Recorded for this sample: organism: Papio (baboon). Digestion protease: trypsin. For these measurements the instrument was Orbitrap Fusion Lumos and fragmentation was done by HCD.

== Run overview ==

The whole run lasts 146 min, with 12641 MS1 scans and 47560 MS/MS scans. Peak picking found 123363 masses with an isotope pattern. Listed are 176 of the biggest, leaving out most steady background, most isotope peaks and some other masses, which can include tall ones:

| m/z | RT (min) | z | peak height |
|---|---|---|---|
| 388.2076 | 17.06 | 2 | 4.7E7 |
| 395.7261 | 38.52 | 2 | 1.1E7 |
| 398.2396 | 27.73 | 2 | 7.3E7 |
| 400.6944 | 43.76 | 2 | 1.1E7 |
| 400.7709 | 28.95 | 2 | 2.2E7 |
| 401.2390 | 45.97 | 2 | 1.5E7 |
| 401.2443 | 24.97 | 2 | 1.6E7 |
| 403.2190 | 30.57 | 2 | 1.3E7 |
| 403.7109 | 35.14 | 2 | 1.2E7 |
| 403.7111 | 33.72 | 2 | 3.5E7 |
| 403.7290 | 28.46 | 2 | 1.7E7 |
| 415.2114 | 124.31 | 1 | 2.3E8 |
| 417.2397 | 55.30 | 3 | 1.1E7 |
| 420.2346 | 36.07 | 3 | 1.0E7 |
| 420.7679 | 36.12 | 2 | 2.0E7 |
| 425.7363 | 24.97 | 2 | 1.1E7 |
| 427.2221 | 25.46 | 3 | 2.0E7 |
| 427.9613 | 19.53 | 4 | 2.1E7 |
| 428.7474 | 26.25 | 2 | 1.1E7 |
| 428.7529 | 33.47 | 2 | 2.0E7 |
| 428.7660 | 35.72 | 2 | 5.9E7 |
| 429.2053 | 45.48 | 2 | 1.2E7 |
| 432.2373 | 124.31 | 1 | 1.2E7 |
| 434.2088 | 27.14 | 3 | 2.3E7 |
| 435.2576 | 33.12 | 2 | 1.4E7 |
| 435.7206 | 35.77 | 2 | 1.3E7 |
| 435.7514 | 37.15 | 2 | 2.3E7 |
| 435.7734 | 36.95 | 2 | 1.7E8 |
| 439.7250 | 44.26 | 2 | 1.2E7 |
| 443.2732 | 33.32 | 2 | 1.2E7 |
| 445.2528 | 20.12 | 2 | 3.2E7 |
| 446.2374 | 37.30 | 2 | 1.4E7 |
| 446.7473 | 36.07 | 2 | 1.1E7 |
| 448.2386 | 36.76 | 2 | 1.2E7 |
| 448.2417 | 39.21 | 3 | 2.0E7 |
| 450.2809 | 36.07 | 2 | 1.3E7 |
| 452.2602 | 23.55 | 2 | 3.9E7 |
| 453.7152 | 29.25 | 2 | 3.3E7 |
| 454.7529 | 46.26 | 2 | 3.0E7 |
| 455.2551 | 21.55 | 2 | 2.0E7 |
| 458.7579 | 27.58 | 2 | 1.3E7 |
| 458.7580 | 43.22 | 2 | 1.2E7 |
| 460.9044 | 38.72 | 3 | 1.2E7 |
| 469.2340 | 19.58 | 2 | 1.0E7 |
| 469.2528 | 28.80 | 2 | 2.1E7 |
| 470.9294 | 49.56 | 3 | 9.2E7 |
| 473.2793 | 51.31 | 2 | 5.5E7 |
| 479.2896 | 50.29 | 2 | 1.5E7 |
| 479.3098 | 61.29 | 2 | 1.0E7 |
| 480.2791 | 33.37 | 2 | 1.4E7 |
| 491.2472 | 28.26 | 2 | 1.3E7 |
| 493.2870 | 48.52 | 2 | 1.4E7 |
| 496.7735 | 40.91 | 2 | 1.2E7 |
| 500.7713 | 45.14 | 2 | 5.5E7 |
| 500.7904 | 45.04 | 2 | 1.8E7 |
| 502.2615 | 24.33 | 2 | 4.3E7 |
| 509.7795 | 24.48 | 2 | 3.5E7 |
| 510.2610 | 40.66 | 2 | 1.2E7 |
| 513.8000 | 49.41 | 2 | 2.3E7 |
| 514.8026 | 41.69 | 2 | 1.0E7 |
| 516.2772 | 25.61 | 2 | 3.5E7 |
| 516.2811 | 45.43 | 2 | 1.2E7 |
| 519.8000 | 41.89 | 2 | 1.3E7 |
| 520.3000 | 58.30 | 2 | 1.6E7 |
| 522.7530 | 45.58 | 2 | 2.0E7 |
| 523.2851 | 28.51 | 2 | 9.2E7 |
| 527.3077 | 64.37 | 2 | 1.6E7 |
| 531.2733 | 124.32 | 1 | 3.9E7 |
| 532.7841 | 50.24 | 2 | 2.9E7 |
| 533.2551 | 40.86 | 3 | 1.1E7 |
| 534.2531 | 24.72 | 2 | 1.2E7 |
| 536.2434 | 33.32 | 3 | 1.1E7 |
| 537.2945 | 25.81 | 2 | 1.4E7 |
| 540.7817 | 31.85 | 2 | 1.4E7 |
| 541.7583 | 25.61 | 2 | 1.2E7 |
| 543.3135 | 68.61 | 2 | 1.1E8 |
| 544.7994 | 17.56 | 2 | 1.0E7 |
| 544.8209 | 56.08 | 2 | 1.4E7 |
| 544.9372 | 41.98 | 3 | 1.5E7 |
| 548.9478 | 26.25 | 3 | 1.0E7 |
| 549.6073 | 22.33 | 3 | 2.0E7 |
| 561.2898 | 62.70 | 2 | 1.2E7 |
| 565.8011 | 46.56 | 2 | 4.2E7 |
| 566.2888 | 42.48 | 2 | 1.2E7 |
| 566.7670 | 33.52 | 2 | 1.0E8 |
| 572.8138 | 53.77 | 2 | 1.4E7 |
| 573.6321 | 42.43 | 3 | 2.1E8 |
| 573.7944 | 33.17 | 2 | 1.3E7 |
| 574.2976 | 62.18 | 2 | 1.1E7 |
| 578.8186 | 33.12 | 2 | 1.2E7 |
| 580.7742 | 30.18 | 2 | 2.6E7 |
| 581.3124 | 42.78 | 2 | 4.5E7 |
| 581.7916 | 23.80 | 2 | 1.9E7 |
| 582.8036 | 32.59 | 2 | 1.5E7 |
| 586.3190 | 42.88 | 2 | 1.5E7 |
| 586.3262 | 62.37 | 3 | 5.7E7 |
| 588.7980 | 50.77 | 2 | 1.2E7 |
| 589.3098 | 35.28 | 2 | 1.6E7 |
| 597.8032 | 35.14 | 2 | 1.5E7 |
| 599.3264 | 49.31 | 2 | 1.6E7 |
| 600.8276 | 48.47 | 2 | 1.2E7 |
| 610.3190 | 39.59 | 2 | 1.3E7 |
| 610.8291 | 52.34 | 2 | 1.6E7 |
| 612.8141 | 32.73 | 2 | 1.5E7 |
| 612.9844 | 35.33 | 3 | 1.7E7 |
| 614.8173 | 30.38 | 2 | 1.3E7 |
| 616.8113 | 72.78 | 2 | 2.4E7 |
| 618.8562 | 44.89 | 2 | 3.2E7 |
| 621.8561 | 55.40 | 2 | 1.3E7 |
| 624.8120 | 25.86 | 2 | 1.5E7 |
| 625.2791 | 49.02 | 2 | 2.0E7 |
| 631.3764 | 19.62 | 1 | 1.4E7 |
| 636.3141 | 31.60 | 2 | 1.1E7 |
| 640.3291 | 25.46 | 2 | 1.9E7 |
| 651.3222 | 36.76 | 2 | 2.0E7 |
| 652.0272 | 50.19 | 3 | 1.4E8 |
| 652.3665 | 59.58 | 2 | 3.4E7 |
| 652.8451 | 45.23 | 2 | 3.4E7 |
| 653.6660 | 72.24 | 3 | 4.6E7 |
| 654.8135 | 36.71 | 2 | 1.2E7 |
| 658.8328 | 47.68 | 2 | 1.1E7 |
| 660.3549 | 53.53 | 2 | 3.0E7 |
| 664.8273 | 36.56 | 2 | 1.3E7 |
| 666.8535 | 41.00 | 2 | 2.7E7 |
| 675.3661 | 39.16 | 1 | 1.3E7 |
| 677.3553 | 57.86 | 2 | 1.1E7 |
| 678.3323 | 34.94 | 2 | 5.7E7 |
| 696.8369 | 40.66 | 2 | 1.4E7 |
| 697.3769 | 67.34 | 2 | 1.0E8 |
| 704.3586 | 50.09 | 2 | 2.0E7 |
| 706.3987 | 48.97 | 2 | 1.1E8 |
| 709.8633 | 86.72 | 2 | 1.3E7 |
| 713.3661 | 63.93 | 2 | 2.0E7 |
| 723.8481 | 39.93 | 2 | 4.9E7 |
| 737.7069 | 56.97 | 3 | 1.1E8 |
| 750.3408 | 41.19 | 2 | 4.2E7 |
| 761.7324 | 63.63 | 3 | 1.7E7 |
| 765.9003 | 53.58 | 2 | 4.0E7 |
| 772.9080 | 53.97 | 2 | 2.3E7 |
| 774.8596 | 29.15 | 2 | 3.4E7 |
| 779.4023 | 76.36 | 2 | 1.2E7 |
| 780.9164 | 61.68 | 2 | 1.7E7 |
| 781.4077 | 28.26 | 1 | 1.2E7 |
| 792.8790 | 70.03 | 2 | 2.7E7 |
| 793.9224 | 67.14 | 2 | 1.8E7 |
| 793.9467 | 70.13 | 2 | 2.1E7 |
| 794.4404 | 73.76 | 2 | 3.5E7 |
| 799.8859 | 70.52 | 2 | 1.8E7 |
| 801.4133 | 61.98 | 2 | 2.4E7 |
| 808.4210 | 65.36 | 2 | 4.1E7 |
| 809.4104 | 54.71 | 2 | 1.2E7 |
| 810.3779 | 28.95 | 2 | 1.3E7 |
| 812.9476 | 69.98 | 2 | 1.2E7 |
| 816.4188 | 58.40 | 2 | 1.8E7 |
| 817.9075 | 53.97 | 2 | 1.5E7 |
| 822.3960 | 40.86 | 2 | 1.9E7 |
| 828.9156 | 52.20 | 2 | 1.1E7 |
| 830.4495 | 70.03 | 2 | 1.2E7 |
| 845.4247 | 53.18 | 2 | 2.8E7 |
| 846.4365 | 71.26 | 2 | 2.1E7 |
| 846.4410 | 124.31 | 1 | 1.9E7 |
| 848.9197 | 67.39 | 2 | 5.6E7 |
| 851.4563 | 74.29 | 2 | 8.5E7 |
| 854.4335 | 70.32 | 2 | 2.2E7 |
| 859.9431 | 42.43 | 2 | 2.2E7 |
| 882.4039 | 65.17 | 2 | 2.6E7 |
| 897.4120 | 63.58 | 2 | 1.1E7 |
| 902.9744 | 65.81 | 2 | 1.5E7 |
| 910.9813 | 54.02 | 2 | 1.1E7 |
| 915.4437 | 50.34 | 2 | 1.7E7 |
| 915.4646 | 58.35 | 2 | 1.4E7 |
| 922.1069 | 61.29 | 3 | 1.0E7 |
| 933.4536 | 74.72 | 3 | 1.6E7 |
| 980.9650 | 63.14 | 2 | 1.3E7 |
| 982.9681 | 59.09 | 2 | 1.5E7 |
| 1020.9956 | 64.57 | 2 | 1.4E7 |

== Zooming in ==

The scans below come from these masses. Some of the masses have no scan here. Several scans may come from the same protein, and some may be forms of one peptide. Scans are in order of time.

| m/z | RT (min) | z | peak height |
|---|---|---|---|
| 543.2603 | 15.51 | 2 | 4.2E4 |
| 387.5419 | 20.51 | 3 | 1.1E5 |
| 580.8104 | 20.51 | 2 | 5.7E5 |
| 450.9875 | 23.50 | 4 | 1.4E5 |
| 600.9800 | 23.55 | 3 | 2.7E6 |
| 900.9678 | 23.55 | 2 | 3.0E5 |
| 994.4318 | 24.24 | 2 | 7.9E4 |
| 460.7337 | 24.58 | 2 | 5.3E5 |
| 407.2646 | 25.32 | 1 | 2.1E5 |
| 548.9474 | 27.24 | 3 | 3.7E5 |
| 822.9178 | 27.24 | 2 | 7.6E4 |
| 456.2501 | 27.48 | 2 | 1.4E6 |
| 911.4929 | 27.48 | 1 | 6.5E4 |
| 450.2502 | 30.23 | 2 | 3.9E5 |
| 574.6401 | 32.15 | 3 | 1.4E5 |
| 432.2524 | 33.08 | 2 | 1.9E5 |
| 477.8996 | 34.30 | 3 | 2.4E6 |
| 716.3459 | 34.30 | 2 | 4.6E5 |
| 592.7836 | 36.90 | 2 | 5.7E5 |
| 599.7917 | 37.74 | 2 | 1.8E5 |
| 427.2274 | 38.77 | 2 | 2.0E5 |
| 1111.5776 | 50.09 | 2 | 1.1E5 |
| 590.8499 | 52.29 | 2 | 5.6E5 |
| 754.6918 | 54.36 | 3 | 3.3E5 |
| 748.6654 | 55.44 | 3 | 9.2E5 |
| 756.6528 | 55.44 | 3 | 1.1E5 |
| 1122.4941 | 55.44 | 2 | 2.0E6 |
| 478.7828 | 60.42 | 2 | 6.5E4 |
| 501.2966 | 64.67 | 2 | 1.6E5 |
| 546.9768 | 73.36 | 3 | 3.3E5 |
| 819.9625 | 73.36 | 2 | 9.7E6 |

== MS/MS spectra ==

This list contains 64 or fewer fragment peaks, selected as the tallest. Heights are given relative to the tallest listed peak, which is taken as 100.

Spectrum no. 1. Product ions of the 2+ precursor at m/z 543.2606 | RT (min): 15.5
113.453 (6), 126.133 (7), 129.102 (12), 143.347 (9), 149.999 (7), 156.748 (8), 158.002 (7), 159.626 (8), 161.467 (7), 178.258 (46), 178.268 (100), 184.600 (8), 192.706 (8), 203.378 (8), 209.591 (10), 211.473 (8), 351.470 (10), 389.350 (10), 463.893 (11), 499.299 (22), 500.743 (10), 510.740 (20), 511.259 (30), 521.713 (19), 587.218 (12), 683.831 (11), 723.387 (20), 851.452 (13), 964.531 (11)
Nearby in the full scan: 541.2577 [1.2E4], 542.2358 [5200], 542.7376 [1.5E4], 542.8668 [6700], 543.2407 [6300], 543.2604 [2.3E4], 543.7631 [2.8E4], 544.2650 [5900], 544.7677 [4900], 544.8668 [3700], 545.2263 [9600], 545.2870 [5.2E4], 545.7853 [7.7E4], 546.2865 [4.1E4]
Candidate sequences: {"SM(+15.99)QHSPNLR": "90%"}
Source protein: LIM and SH3 domain protein 1 (NEBL, A0A8I5MVS1, Papio anubis)
Interpreted peaks:
499.30 → y4
511.26 → precursor-CH4SO²⁺
587.22 → b5
723.39 → y6
851.45 → y7

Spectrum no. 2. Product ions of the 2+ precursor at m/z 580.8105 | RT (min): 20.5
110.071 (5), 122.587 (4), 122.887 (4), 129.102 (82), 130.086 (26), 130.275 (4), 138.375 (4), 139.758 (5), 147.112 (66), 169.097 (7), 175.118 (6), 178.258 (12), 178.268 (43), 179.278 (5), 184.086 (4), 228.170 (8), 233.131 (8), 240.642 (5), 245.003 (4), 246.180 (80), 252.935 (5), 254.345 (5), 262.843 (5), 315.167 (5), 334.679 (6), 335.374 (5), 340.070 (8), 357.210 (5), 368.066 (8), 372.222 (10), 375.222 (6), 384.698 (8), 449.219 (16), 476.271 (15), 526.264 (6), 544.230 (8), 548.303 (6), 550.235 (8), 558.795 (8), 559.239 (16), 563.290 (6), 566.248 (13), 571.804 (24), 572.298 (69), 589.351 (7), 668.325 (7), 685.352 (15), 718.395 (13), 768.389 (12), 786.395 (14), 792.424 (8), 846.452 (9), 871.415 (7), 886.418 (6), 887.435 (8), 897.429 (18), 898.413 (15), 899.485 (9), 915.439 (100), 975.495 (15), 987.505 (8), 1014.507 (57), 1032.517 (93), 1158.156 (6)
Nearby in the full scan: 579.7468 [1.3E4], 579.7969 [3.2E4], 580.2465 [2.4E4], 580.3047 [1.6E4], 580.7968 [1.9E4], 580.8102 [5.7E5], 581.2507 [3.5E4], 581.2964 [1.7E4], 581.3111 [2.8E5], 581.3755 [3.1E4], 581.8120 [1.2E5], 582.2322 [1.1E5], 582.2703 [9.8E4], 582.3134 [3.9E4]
Candidate sequences: {"KGEQELTEVK": "99%"}
Source protein: Amino acid transporter (SLC1A4, A0A096P070, Papio anubis)
Interpreted peaks:
129.10 → y1-H2O
130.09 → y1-NH3
147.11 → y1
169.10 → b2-NH3
228.17 → y2-H2O
246.18 → y2
315.17 → b3
357.21 → y3-H2O
375.22 → y3
384.70 → b7-H2O²⁺
449.22 → b8-H2O²⁺
476.27 → y4
571.80 → precursor-H2O²⁺
572.30 → precursor-NH3²⁺
589.35 → y5
668.33 → b6-NH3
685.35 → b6
718.40 → y6
768.39 → b7-H2O
786.40 → b7
846.45 → y7
897.43 → b8-H2O
898.41 → b8-NH3
915.44 → b8
975.50 → y8
1014.51 → b9
1032.52 → y9

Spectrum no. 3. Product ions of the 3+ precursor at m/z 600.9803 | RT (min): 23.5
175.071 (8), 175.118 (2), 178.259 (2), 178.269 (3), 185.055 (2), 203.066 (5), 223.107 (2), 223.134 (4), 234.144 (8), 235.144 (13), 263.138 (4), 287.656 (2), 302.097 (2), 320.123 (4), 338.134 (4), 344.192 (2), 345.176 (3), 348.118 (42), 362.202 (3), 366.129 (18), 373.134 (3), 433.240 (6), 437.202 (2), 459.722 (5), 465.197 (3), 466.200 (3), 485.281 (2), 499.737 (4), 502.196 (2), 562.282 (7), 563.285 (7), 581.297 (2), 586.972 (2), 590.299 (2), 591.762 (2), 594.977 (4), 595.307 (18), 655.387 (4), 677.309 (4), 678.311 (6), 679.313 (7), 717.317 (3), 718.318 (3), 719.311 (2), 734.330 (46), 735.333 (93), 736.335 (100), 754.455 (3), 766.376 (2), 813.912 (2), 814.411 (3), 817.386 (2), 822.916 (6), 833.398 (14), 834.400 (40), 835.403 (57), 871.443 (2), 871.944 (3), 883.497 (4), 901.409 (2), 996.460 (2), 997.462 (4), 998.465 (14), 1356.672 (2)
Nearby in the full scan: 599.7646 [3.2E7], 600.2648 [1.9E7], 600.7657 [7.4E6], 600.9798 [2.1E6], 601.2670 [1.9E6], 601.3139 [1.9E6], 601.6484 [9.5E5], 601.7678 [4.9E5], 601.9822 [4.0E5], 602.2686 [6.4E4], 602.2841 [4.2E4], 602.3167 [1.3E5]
Candidate sequences: {"RLSQIGVENTEENRR": "90%"}
Source protein: Fructose-bisphosphate aldolase (ALDOC, A0A096P398, Papio anubis)
Interpreted peaks:
175.12 → y1
223.13 → y3²⁺
287.66 → y4²⁺
459.72 → y7²⁺
485.28 → b4
594.98 → precursor-H2O³⁺
595.31 → precursor-NH3³⁺
655.39 → b6
754.46 → b7
766.38 → y13²⁺
813.91 → b14²⁺
814.41 → y14-NH3²⁺
822.92 → y14²⁺
883.50 → b8
901.41 → y7-NH3
1356.67 → b12

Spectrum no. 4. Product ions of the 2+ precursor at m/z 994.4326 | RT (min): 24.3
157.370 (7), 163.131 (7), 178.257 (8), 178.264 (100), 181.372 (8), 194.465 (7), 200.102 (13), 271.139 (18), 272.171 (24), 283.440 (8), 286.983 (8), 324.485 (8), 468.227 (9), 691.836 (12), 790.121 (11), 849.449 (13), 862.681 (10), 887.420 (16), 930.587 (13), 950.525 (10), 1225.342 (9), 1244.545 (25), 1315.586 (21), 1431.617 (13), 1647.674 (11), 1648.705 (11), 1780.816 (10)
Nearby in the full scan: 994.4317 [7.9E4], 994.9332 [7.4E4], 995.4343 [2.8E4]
Candidate sequences: {"AQAASEDAGGNEGSAAEAEPR": "90%"}
Source protein: Eukaryotic translation initiation factor 3 subunit B (EIF3B, A0A8I5R6A7, Papio anubis)
Interpreted peaks:
200.10 → b2
271.14 → b3
272.17 → y2
887.42 → y9
1244.55 → y13
1315.59 → y14

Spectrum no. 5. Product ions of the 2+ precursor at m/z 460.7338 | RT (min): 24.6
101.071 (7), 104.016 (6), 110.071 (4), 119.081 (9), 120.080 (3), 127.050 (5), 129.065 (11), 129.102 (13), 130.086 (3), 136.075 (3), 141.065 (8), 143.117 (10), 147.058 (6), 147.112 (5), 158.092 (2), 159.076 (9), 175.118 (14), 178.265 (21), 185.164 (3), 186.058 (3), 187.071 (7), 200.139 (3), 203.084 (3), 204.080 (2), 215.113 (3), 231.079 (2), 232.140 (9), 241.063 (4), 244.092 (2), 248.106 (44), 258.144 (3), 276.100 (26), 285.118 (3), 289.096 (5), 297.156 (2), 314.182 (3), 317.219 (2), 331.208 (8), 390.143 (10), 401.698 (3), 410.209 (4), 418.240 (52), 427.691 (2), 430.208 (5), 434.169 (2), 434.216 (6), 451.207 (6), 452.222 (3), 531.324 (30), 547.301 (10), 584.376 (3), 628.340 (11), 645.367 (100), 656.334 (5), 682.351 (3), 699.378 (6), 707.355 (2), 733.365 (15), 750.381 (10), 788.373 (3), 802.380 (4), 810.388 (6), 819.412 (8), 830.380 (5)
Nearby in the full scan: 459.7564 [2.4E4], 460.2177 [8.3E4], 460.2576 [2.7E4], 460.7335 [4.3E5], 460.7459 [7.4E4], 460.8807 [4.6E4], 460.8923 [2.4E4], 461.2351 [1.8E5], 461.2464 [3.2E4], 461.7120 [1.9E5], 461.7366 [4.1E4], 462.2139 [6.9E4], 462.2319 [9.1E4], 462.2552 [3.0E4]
Candidate sequences: {"TC(+71.04)NISVGR": "90%"}
Source protein: Phytanoyl-CoA 2-hydroxylase interacting protein like (PHYHIPL, A0A096P572, Papio anubis)
Interpreted peaks:
158.09 → y1-NH3
175.12 → y1
215.11 → y2-NH3
232.14 → y2
248.11 → a2
276.10 → b2
289.10 → int C(+71.04)N
314.18 → y3-NH3
331.21 → y3
390.14 → b3
401.70 → y7-NH3²⁺
410.21 → y7²⁺
418.24 → y4
452.22 → precursor-NH3²⁺
531.32 → y5
628.34 → y6-NH3
645.37 → y6
802.38 → y7-NH3
819.41 → y7

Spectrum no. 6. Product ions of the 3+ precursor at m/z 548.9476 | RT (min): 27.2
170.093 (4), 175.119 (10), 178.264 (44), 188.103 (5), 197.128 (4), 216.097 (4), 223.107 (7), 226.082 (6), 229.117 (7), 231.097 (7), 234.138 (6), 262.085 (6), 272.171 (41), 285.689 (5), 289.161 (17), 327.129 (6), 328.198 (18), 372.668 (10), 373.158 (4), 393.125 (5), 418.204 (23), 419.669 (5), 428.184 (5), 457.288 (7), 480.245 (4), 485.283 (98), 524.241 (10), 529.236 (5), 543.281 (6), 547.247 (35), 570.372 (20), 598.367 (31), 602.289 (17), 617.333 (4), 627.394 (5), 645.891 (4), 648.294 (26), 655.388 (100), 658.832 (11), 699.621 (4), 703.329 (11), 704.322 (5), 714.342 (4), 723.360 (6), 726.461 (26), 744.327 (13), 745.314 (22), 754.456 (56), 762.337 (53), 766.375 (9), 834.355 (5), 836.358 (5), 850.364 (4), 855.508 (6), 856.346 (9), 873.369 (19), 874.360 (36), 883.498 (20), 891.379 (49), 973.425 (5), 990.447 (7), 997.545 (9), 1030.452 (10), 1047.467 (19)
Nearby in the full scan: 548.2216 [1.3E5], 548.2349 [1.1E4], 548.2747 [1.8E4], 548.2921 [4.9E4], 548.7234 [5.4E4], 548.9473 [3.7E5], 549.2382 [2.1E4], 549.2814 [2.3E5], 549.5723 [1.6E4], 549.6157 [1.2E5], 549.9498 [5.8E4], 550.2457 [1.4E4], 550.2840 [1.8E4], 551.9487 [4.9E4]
Relative to scan 3, this peptide measures about 156.10 Da lighter. The peaks in common include scan 3's b4, b6, b7, b8 and y1.
Candidate sequences: {"RLSQIGVENTEENR": "99%"}
Source protein: Fructose-bisphosphate aldolase (ALDOC, A0A096P398, Papio anubis)
Interpreted peaks:
175.12 → y1
188.10 → int SQ-CO
216.10 → int SQ
229.12 → int VE
231.10 → int TE
234.14 → b4-H2O²⁺
289.16 → y2
328.20 → b6²⁺
372.67 → y6-H2O²⁺
373.16 → y6-NH3²⁺
418.20 → y3
457.29 → a4
485.28 → b4
524.24 → y9²⁺
529.24 → y4-H2O
547.25 → y4
570.37 → a5
598.37 → b5
627.39 → a6
648.29 → y5
655.39 → b6
726.46 → a7
744.33 → y6-H2O
745.31 → y6-NH3
754.46 → b7
762.34 → y6
855.51 → a8
873.37 → y7-H2O
874.36 → y7-NH3
883.50 → b8
891.38 → y7
973.43 → y8-NH3
990.45 → y8
997.55 → b9
1047.47 → y9

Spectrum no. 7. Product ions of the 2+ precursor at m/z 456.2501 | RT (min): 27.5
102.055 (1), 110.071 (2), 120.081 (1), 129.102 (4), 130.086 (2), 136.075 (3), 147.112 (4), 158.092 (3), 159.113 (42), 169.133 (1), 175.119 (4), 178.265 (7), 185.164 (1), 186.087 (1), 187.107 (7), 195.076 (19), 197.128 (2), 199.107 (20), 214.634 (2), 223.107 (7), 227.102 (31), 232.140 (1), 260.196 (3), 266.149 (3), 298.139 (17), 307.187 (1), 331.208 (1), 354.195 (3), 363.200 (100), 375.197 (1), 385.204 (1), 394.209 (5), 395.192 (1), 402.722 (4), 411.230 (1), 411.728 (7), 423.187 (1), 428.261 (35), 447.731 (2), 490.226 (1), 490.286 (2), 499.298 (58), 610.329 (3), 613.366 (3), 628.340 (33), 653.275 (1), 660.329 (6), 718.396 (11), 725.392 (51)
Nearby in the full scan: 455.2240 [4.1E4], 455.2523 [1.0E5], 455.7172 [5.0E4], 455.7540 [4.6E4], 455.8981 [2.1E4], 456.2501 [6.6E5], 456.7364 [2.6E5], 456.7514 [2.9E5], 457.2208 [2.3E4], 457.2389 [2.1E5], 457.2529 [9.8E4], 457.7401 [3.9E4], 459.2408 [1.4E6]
Candidate sequences: {"SVPEAPVGR": "99%"}
Source protein: Immunoglobulin superfamily member 8 (IGSF8, A0A8I5N8E1, Papio anubis)
Interpreted peaks:
102.06 → immonium E
158.09 → y1-NH3
159.11 → a2
169.13 → int VP-CO
175.12 → y1
187.11 → b2
197.13 → int VP
199.11 → int PE-CO
214.63 → y4²⁺
227.10 → int PE
232.14 → y2
266.15 → b3-H2O
298.14 → int PEA
331.21 → y3
354.20 → y7-H2O²⁺
363.20 → y7²⁺
395.19 → b4-H2O
411.23 → y4-NH3
428.26 → y4
499.30 → y5
610.33 → y6-H2O
628.34 → y6
725.39 → y7

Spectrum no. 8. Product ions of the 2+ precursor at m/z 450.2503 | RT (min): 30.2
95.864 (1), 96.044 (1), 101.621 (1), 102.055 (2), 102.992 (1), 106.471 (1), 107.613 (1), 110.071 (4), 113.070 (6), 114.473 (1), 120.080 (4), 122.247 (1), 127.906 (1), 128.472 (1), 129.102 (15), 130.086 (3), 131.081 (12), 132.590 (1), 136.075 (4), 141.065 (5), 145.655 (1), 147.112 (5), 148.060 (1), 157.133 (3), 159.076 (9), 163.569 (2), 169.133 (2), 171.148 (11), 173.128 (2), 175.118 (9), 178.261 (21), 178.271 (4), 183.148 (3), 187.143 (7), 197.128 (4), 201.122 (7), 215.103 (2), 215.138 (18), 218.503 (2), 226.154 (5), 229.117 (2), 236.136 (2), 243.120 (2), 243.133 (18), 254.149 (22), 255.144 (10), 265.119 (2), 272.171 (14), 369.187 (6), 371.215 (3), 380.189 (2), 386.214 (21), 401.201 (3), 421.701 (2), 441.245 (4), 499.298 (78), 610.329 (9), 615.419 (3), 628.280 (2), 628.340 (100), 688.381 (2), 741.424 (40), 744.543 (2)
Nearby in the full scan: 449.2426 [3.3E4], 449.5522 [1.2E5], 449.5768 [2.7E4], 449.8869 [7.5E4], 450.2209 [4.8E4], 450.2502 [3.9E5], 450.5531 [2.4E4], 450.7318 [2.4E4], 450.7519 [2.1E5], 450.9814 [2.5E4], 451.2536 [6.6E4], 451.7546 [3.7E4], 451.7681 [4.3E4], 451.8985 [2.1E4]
Candidate sequences: {"GTIEINPR": "99%"}
Source protein: Quinone oxidoreductase (CRYZ, A0A096N712, Papio anubis)
Interpreted peaks:
102.06 → immonium E
131.08 → a2
141.07 → b2-H2O
159.08 → b2
175.12 → y1
187.14 → int TI-CO
197.13 → int TI-H2O
215.14 → int TI
243.13 → int IE
254.15 → b3-H2O
255.14 → y2-NH3
272.17 → y2
369.19 → y3-NH3
371.22 → y6²⁺
386.21 → y3
401.20 → b4
441.25 → precursor-H2O²⁺
499.30 → y4
741.42 → y6

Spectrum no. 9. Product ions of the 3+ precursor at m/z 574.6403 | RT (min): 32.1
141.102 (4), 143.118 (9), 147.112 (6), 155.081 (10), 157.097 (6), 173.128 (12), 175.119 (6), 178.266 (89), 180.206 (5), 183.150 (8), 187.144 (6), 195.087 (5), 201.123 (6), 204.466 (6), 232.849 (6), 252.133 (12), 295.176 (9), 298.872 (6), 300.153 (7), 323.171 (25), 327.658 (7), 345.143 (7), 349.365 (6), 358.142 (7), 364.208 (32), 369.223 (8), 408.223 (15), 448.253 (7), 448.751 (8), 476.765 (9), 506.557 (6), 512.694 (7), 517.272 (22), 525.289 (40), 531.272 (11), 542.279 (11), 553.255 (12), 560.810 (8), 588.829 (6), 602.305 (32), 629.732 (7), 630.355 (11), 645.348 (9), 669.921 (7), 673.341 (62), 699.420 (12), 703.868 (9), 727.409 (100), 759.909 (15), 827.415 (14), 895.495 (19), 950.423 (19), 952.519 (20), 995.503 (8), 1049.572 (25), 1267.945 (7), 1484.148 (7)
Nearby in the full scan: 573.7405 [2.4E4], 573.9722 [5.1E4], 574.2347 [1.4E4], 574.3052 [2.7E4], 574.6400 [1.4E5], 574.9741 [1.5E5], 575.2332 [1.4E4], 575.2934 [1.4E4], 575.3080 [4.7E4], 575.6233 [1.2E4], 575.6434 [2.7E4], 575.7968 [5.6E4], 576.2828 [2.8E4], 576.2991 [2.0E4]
Candidate sequences: {"GHAPPAAAPGPAPLSSPAR": "99%"}
Source protein: Transmembrane protein 163 (TMEM163, A0A096NDI7, Papio anubis)
Interpreted peaks:
155.08 → int PG
173.13 → int LS-CO
175.12 → y1
195.09 → b2
201.12 → int LS
252.13 → int PGP
323.17 → int APGP
364.21 → y7²⁺
408.22 → int PPAAA
448.25 → y9²⁺
448.75 → y9²⁺ iso1
476.77 → y10²⁺
517.27 → y5
525.29 → y11²⁺
560.81 → y12²⁺
602.31 → b7
630.36 → y6
645.35 → a8
673.34 → b8
727.41 → y7
827.42 → b10
895.50 → y9
952.52 → y10
995.50 → b12
1049.57 → y11

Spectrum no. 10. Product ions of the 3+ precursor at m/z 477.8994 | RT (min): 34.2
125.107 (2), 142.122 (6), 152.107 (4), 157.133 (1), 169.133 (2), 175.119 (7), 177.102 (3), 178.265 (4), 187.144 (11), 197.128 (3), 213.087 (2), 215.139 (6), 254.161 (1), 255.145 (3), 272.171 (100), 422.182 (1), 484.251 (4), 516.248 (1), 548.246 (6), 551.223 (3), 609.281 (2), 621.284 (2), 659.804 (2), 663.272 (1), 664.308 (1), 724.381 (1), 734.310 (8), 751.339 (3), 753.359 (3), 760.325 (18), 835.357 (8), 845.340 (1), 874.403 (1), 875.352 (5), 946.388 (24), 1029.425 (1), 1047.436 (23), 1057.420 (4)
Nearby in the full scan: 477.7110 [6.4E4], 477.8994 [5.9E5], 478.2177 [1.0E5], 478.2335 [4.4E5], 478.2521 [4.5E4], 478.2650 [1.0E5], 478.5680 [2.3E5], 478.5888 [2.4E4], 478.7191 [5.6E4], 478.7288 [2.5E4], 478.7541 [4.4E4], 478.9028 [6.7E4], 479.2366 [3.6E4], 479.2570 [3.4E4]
Candidate sequences: {"LTADFREDPDPR": "99%"}
Source protein: Aspartate aminotransferase (GOT1, A0A096P648, Papio anubis)
Interpreted peaks:
175.12 → y1
187.14 → a2
197.13 → b2-H2O
213.09 → int DP
215.14 → b2
254.16 → y2-H2O
255.15 → y2-NH3
272.17 → y2
484.25 → y4
516.25 → y8²⁺
548.25 → int DFRE
609.28 → y10²⁺
659.80 → y11²⁺

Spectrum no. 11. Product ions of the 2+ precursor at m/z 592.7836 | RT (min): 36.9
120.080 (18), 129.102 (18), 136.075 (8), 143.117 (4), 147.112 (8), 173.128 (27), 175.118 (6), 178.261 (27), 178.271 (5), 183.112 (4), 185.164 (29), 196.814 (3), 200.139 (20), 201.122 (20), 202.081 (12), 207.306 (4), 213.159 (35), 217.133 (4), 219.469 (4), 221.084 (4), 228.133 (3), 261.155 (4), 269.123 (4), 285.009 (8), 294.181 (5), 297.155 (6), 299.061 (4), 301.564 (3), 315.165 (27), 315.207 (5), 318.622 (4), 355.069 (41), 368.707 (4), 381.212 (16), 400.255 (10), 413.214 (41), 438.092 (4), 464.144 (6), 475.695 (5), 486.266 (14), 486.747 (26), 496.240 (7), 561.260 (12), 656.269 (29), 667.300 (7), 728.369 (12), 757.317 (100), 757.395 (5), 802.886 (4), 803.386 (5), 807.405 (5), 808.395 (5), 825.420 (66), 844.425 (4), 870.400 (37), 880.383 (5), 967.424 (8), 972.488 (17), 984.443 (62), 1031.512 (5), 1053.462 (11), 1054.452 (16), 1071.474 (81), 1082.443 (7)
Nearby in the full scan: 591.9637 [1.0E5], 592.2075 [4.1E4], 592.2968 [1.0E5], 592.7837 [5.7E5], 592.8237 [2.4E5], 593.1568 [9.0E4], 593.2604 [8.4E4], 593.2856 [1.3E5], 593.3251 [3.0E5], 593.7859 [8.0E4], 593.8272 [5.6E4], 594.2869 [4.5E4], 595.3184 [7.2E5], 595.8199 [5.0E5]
Candidate sequences: {"ISNITC(+57.02)DSFK": "99%"}
Source protein: Phytanoyl-CoA 2-hydroxylase interacting protein like (PHYHIPL, A0A096P572, Papio anubis)
Interpreted peaks:
120.08 → immonium F
129.10 → y1-H2O
147.11 → y1
173.13 → a2
183.11 → b2-H2O
200.14 → int NI-CO
201.12 → b2
202.08 → int SN
228.13 → int NI
294.18 → y2
297.16 → b3-H2O
315.17 → b3
381.21 → y3
464.14 → int TC(+57.02)DS
496.24 → y4
656.27 → y5
757.32 → y6
870.40 → y7
967.42 → y8-NH3
984.44 → y8
1053.46 → y9-H2O
1054.45 → y9-NH3
1071.47 → y9
Probable co-eluting peptide: VLFPGNAPQNK (2+, m/z 592.82): b2 213.16, y2 261.16, y4 486.27, y7 728.37, y8 825.42, y9 972.49

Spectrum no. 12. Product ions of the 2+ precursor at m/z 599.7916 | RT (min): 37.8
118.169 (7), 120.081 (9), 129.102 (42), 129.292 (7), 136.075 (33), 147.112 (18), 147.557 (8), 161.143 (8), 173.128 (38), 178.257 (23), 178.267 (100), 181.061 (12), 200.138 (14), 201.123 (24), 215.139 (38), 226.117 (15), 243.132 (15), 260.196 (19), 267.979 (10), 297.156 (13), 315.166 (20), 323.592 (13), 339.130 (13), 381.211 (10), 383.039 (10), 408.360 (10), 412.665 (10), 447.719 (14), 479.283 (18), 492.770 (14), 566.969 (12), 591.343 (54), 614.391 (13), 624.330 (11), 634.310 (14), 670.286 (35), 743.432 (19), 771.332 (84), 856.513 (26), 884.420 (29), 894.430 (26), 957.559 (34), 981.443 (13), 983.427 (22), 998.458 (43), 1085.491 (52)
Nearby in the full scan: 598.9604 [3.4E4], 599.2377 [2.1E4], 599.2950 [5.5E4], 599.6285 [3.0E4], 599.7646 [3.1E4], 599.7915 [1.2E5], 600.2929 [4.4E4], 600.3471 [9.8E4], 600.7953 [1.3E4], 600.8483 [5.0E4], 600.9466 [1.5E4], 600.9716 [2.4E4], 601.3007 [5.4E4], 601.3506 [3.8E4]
Candidate sequences: no peptide assigned

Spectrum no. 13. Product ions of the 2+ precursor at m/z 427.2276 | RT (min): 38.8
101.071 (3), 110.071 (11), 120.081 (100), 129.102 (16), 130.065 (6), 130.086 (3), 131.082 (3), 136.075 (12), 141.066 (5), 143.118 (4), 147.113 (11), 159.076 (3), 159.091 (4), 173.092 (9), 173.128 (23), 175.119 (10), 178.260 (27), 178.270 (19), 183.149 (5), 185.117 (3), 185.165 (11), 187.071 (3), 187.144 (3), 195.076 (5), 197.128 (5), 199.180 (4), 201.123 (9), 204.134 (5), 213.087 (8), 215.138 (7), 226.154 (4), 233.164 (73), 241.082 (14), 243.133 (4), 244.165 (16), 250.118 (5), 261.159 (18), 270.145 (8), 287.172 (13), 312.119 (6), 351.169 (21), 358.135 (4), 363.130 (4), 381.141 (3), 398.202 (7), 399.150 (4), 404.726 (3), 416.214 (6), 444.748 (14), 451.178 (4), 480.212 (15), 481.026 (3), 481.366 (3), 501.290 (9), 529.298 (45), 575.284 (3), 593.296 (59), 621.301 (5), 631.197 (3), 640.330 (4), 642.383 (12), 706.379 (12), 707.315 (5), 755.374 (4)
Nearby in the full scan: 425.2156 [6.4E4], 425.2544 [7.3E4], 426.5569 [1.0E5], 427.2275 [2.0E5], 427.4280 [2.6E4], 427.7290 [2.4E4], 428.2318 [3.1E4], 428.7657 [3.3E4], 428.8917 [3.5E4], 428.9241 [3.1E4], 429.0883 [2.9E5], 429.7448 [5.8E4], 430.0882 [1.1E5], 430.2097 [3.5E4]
Candidate sequences: {"FLLEM(+15.99)GK": "99%"}
Source protein: Synaptic vesicle glycoprotein 2B (SV2B, A0A8I5NDE7, Papio anubis)
Interpreted peaks:
120.08 → immonium F
129.10 → y1-H2O
130.09 → y1-NH3
147.11 → y1
204.13 → y2
215.14 → int LE-CO
233.16 → a2
243.13 → int LE
261.16 → b2
287.17 → y3-CH4SO
351.17 → y3
416.21 → y4-CH4SO
480.21 → y4
529.30 → y5-CH4SO
575.28 → y5-H2O
593.30 → y5
642.38 → y6-CH4SO
706.38 → y6

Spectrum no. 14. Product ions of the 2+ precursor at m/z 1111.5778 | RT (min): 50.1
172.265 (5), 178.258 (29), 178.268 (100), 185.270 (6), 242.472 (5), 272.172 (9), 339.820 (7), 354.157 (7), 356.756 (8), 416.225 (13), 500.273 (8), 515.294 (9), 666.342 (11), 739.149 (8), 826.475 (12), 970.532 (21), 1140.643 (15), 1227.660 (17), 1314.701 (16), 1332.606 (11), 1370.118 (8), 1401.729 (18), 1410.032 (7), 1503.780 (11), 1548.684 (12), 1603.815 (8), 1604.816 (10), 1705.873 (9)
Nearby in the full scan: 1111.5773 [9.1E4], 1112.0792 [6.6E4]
Candidate sequences: {"TTITTTTTSSSGLGSPTIVGSPR": "90%"}
Source protein: Myeloid associated differentiation marker (MYADM, A0A0A0MVT1, Papio anubis)
Interpreted peaks:
272.17 → y2
416.23 → y4
500.27 → b5-H2O
515.29 → y5
826.48 → y8
970.53 → y10
1140.64 → y12
1227.66 → y13
1314.70 → y14
1401.73 → y15
1603.82 → y17
1604.82 → y17 iso1

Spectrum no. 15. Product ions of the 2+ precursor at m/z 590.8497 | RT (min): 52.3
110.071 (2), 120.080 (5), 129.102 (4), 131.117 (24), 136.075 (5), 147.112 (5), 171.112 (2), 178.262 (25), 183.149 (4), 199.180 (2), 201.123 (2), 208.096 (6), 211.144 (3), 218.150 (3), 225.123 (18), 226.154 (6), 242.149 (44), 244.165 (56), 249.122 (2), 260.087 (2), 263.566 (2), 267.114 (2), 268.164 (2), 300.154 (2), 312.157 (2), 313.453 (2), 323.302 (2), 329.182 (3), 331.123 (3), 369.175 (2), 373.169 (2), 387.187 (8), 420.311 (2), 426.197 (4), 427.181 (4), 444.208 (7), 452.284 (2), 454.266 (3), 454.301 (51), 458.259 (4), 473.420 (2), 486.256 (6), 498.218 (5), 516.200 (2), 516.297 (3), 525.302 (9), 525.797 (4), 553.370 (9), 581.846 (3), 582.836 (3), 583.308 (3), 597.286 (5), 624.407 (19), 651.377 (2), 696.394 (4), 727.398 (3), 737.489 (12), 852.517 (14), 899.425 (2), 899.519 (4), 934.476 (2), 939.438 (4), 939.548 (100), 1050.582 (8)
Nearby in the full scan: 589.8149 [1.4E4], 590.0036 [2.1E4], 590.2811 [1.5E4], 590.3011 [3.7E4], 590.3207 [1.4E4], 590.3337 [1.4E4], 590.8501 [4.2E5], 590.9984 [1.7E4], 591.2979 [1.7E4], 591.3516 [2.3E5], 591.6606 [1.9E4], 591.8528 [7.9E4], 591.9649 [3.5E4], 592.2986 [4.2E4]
Candidate sequences: {"LQSDIAVPIPK": "99%"}
Source protein: Quinone oxidoreductase (CRYZ, A0A096N712, Papio anubis)
Interpreted peaks:
129.10 → y1-H2O
147.11 → y1
171.11 → int AV
183.15 → int PI-CO
211.14 → int PI
225.12 → b2-NH3
226.15 → y2-H2O
242.15 → b2
244.17 → y2
268.16 → int AVP
300.15 → int DIA
312.16 → b3-NH3
329.18 → b3
331.12 → int QSD
387.19 → int SDIA
426.20 → b4-H2O
427.18 → b4-NH3
444.21 → b4
454.30 → y4
525.30 → y10-H2O²⁺
525.80 → y10-NH3²⁺
553.37 → y5
581.85 → precursor-H2O²⁺
624.41 → y6
727.40 → b7
737.49 → y7
852.52 → y8
939.55 → y9
1050.58 → y10-NH3

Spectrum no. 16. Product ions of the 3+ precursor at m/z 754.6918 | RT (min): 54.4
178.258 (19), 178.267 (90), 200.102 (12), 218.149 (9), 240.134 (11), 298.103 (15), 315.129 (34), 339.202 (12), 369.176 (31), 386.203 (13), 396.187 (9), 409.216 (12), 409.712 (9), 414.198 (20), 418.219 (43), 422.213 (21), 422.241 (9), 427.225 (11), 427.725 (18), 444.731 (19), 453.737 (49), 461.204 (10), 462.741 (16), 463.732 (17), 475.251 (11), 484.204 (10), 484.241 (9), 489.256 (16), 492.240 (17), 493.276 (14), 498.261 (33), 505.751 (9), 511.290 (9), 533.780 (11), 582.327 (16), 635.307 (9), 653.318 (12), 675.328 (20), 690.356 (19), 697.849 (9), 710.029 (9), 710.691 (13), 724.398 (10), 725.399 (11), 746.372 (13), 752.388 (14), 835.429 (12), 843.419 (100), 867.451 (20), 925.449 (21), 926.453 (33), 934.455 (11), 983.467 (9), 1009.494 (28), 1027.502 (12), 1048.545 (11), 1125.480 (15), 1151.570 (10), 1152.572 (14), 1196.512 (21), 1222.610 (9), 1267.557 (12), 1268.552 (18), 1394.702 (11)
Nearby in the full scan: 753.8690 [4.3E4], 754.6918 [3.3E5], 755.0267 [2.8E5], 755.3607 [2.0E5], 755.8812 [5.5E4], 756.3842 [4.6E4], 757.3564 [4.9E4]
Candidate sequences: no reliable match

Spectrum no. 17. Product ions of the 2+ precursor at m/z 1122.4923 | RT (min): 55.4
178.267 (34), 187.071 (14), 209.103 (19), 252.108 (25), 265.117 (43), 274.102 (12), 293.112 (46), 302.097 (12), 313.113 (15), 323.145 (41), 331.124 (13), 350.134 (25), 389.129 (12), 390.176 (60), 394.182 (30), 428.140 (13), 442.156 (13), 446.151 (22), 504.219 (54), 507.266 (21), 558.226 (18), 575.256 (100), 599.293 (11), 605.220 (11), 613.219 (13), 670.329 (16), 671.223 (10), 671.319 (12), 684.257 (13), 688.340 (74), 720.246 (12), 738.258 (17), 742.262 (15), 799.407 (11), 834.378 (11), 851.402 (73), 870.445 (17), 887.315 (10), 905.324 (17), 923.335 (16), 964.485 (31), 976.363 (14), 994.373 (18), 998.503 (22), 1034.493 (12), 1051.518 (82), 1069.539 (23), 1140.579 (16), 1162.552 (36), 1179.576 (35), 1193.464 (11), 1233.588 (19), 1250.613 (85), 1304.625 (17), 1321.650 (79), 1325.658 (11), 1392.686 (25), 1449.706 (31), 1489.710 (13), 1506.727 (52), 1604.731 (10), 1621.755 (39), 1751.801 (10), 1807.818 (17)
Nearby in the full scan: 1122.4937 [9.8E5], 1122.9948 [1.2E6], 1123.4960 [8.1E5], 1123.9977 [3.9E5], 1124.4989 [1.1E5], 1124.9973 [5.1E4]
Candidate sequences: {"YEGSGEDGGAAAQSLYIANHAY": "99%"}
Source protein: Fructose-bisphosphate aldolase (ALDOC, A0A096P398, Papio anubis)
Interpreted peaks:
187.07 → int EG
209.10 → int HA
252.11 → int NH
265.12 → a2
274.10 → int EGS
293.11 → b2
302.10 → int GED
323.15 → int ANH
331.12 → int EGSG
350.13 → b3
389.13 → int SGED
390.18 → y3
394.18 → int ANHA
504.22 → y4
558.23 → y5-NH3
575.26 → y5
605.22 → b6-H2O
671.32 → y6-NH3
688.34 → y6
720.25 → b7-H2O
738.26 → b7
834.38 → y7-NH3
851.40 → y7
905.32 → b10-H2O
923.34 → b10
964.49 → y8
976.36 → b11-H2O
994.37 → b11
1034.49 → y9-NH3
1051.52 → y9
1162.55 → y10-NH3
1179.58 → y10
1193.46 → b13
1233.59 → y11-NH3
1250.61 → y11
1304.63 → y12-NH3
1321.65 → y12
1392.69 → y13
1449.71 → y14
1489.71 → y15-NH3
1506.73 → y15
1604.73 → y16-NH3
1621.76 → y16
1807.82 → y18

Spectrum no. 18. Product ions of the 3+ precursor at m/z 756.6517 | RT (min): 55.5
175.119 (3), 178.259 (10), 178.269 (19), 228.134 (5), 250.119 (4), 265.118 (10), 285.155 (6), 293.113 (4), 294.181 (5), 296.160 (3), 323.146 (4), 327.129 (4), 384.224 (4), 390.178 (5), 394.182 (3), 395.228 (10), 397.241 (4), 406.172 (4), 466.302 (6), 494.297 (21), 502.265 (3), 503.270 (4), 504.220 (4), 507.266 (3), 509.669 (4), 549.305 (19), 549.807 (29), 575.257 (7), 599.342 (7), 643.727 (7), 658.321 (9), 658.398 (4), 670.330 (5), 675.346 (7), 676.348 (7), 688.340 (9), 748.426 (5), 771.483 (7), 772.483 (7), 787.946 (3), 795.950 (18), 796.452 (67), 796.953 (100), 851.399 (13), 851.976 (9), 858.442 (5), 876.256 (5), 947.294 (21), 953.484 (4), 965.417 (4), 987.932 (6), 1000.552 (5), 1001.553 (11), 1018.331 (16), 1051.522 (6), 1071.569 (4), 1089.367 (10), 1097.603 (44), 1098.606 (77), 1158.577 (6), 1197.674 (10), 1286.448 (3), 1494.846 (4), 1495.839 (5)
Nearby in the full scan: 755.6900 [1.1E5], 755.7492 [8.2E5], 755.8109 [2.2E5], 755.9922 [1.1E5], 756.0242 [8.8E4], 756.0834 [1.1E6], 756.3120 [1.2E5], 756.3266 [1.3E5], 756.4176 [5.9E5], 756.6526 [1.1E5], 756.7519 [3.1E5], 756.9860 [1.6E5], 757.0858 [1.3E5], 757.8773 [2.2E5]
Against scan 17, the neutral mass is about 23.96 Da heavier. Recurring here: scan 17's b2, y3, y4, y5, y6, y7 and y9. Shifted by that mass: scan 17's b10 to 947.29, b11 to 1018.33.
Candidate sequences: {"YEGSGEDGGAAAQSLYIANHAY + an aluminium ion in place of three protons (+23.958 Da) (site open)": "90%"}
Source protein: Fructose-bisphosphate aldolase (ALDOC, A0A096P398, Papio anubis)
Interpreted peaks:
265.12 → a2
293.11 → b2
390.18 → y3
504.22 → y4
575.26 → y5
688.34 → y6
851.40 → y7
876.26 → b9
947.29 → b10
1018.33 → b11
1051.52 → y9
1089.37 → b12
1286.45 → b14-H2O

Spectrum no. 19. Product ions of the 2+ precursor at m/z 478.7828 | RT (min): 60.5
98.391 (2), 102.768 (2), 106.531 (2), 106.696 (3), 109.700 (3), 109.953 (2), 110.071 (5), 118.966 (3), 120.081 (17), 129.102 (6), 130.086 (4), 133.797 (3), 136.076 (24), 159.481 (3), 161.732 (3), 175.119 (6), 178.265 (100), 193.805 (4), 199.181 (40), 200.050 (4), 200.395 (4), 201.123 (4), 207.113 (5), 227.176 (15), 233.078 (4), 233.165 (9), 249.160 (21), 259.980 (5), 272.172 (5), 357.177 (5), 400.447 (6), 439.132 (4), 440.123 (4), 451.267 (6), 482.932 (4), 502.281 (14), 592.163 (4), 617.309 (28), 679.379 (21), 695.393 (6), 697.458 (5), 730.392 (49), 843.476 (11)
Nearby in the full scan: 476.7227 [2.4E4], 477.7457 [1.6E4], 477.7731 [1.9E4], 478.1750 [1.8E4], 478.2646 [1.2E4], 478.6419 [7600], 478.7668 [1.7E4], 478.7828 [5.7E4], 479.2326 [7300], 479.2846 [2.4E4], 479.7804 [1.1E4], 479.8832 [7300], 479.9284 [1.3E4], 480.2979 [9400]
Candidate sequences: {"LLIDMVPR": "99%"}
Source protein: Transmembrane protein 163 (TMEM163, A0A096NDI7, Papio anubis)
Interpreted peaks:
175.12 → y1
199.18 → a2
227.18 → b2
272.17 → y2
502.28 → y4
617.31 → y5
730.39 → y6
843.48 → y7

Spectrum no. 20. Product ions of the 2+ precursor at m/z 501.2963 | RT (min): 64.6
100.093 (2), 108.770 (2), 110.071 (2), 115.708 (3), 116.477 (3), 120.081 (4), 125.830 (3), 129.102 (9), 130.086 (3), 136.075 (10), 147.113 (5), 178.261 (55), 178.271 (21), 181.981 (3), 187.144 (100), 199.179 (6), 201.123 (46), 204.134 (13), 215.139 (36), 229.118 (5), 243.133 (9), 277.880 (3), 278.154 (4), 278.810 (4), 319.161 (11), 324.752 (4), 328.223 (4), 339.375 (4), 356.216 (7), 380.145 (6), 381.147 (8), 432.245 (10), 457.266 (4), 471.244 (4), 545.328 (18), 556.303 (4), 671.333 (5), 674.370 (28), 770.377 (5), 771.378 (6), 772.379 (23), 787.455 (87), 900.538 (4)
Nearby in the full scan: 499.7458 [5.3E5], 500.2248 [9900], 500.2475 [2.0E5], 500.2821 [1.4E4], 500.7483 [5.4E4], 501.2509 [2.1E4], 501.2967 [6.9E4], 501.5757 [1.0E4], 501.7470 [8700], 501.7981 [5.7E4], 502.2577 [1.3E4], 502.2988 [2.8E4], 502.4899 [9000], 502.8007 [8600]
Candidate sequences: {"TLLEILDGK": "99%"}
Source protein: Homer protein homolog 1 (HOMER1, A0A2I3MSS7, Papio anubis)
Interpreted peaks:
129.10 → y1-H2O
130.09 → y1-NH3
147.11 → y1
187.14 → a2
201.12 → int LD-CO
204.13 → y2
215.14 → b2
229.12 → int LD
243.13 → int LE
319.16 → y3
328.22 → b3
356.22 → int LLE
432.25 → y4
457.27 → b4
471.24 → int EILD
545.33 → y5
674.37 → y6
787.46 → y7
900.54 → y8

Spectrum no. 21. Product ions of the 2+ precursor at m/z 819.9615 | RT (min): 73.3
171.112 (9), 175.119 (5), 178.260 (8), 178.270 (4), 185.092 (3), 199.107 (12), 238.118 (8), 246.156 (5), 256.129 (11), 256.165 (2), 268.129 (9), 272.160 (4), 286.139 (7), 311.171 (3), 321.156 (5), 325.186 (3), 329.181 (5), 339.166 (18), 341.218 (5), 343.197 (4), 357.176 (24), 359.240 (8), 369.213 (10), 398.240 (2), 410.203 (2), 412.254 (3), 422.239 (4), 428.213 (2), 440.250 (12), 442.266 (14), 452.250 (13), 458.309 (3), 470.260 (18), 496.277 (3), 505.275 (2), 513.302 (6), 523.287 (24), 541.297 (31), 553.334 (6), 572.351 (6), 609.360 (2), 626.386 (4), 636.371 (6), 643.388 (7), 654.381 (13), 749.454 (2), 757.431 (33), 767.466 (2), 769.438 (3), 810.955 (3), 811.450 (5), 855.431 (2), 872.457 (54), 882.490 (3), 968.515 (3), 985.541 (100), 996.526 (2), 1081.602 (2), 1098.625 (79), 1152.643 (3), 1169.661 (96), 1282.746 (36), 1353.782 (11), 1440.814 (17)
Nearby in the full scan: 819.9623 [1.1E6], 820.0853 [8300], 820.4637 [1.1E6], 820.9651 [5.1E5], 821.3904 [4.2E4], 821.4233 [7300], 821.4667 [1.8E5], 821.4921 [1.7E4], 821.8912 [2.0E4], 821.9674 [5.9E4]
Candidate sequences: {"TPSALAILDNANVLAR": "99%"}
Source protein: Fructose-bisphosphate aldolase (ALDOC, A0A096P398, Papio anubis)
Interpreted peaks:
171.11 → a2
175.12 → y1
185.09 → int PS
199.11 → b2
238.12 → int PSA-H2O
246.16 → y2
256.13 → int PSA
256.17 → int ALA
268.13 → b3-H2O
272.16 → int SAL
286.14 → b3
329.18 → a4
339.17 → b4-H2O
343.20 → int SALA
357.18 → b4
359.24 → y3
369.21 → int PSAL
398.24 → int ANVL
440.25 → int PSALA
442.27 → a5
452.25 → b5-H2O
458.31 → y4
470.26 → b5
513.30 → a6
523.29 → b6-H2O
541.30 → b6
553.33 → int PSALAI
572.35 → y5
626.39 → a7
636.37 → b7-H2O
643.39 → y6
654.38 → b7
749.45 → b8-H2O
757.43 → y7
767.47 → b8
769.44 → y15²⁺
810.96 → precursor-H2O²⁺
811.45 → precursor-NH3²⁺
855.43 → y8-NH3
872.46 → y8
882.49 → b9
968.52 → y9-NH3
985.54 → y9
996.53 → b10
1081.60 → y10-NH3
1098.63 → y10
1152.64 → y11-NH3
1169.66 → y11
1282.75 → y12
1353.78 → y13
1440.81 → y14

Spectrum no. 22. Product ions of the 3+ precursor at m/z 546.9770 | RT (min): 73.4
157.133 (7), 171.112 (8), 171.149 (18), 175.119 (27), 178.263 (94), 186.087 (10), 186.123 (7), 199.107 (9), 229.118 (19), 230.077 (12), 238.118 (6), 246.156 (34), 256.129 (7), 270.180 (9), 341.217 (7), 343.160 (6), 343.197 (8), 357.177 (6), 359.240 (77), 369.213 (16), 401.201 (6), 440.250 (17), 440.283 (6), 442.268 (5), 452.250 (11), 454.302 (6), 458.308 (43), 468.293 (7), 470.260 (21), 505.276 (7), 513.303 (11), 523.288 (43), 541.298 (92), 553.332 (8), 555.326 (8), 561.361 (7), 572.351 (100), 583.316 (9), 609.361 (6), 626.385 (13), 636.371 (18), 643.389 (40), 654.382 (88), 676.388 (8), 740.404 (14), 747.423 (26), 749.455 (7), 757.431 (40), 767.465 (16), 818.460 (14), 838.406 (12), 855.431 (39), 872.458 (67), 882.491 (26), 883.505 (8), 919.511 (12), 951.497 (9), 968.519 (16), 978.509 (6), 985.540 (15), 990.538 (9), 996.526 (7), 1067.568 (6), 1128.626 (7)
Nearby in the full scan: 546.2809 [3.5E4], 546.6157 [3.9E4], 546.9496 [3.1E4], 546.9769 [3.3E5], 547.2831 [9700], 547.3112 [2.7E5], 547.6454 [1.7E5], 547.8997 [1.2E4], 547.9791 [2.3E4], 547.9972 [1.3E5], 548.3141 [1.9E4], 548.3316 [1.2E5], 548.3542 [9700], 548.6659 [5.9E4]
Same neutral mass as scan 21, at another charge and at about the same time. Shared peaks include that scan's y2, y3, y4, y5, y6, y7, y8 and y9.
Candidate sequences: {"TPSALAILDNANVLAR": "99%"}
Source protein: Fructose-bisphosphate aldolase (ALDOC, A0A096P398, Papio anubis)
Interpreted peaks:
171.11 → a2
175.12 → y1
186.09 → int NA
199.11 → b2
229.12 → int LD
230.08 → int DN
238.12 → int PSA-H2O
246.16 → y2
256.13 → int PSA
343.16 → int LDN
343.20 → int SALA
357.18 → b4
359.24 → y3
369.21 → int PSAL
440.25 → int PSALA
442.27 → a5
452.25 → b5-H2O
458.31 → y4
470.26 → b5
513.30 → a6
523.29 → b6-H2O
541.30 → b6
553.33 → int PSALAI
555.33 → y5-NH3
572.35 → y5
626.39 → a7
636.37 → b7-H2O
643.39 → y6
654.38 → b7
740.40 → y7-NH3
749.46 → b8-H2O
757.43 → y7
767.47 → b8
855.43 → y8-NH3
872.46 → y8
882.49 → b9
968.52 → y9-NH3
985.54 → y9
996.53 → b10
1067.57 → b11

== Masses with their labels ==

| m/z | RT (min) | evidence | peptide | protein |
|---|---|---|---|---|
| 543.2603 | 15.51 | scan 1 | SM(+15.99)QHSPNLR | NEBL |
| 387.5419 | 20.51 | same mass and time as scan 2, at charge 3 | KGEQELTEVK | SLC1A4 |
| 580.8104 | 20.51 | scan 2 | KGEQELTEVK | SLC1A4 |
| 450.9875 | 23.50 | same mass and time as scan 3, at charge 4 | RLSQIGVENTEENRR | ALDOC |
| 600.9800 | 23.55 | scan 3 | RLSQIGVENTEENRR | ALDOC |
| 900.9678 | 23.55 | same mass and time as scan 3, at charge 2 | RLSQIGVENTEENRR | ALDOC |
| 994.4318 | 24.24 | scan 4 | AQAASEDAGGNEGSAAEAEPR | EIF3B |
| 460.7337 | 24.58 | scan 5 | TC(+71.04)NISVGR | PHYHIPL |
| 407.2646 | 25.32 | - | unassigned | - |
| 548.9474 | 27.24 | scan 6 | RLSQIGVENTEENR | ALDOC |
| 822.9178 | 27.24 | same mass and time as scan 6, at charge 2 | RLSQIGVENTEENR | ALDOC |
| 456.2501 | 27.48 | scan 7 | SVPEAPVGR | IGSF8 |
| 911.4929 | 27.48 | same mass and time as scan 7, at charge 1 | SVPEAPVGR | IGSF8 |
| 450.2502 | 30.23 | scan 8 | GTIEINPR | CRYZ |
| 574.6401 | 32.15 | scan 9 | GHAPPAAAPGPAPLSSPAR | TMEM163 |
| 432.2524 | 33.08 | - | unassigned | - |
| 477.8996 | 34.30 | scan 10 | LTADFREDPDPR | GOT1 |
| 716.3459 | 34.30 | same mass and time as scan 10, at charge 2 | LTADFREDPDPR | GOT1 |
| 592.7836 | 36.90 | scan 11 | ISNITC(+57.02)DSFK | PHYHIPL |
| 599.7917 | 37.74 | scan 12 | unassigned | - |
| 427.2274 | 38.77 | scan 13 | FLLEM(+15.99)GK | SV2B |
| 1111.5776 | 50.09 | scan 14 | TTITTTTTSSSGLGSPTIVGSPR | MYADM |
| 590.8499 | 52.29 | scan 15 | LQSDIAVPIPK | CRYZ |
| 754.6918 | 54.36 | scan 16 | unassigned | - |
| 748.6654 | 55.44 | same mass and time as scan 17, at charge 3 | YEGSGEDGGAAAQSLYIANHAY | ALDOC |
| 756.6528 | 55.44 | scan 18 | YEGSGEDGGAAAQSLYIANHAY plus an aluminium ion in place of three protons (+23.958 Da), site not determined | ALDOC |
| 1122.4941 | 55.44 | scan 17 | YEGSGEDGGAAAQSLYIANHAY | ALDOC |
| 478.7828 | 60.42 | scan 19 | LLIDMVPR | TMEM163 |
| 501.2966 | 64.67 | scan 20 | TLLEILDGK | HOMER1 |
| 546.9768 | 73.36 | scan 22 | TPSALAILDNANVLAR | ALDOC |
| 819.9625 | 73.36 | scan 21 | TPSALAILDNANVLAR | ALDOC |

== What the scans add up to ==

- Scans 3, 6, 17, 18, 21 and 22: 4 peptides of Fructose-bisphosphate aldolase (ALDOC, A0A096P398, Papio anubis). These scans cover residues 43-57, 158-173 and 343-364 of its 364 residues.
- Scans 5 and 11: 2 peptides of Phytanoyl-CoA 2-hydroxylase interacting protein like (PHYHIPL, A0A096P572, Papio anubis). These scans cover residues 58-67 and 369-376 of its 376 residues.
- Scans 8 and 15: 2 peptides of Quinone oxidoreductase (CRYZ, A0A096N712, Papio anubis). These scans cover residues 24-34 and 250-257 of its 329 residues.
- Scans 9 and 19: 2 peptides of Transmembrane protein 163 (TMEM163, A0A096NDI7, Papio anubis). These scans cover residues 23-41 and 271-278 of its 289 residues.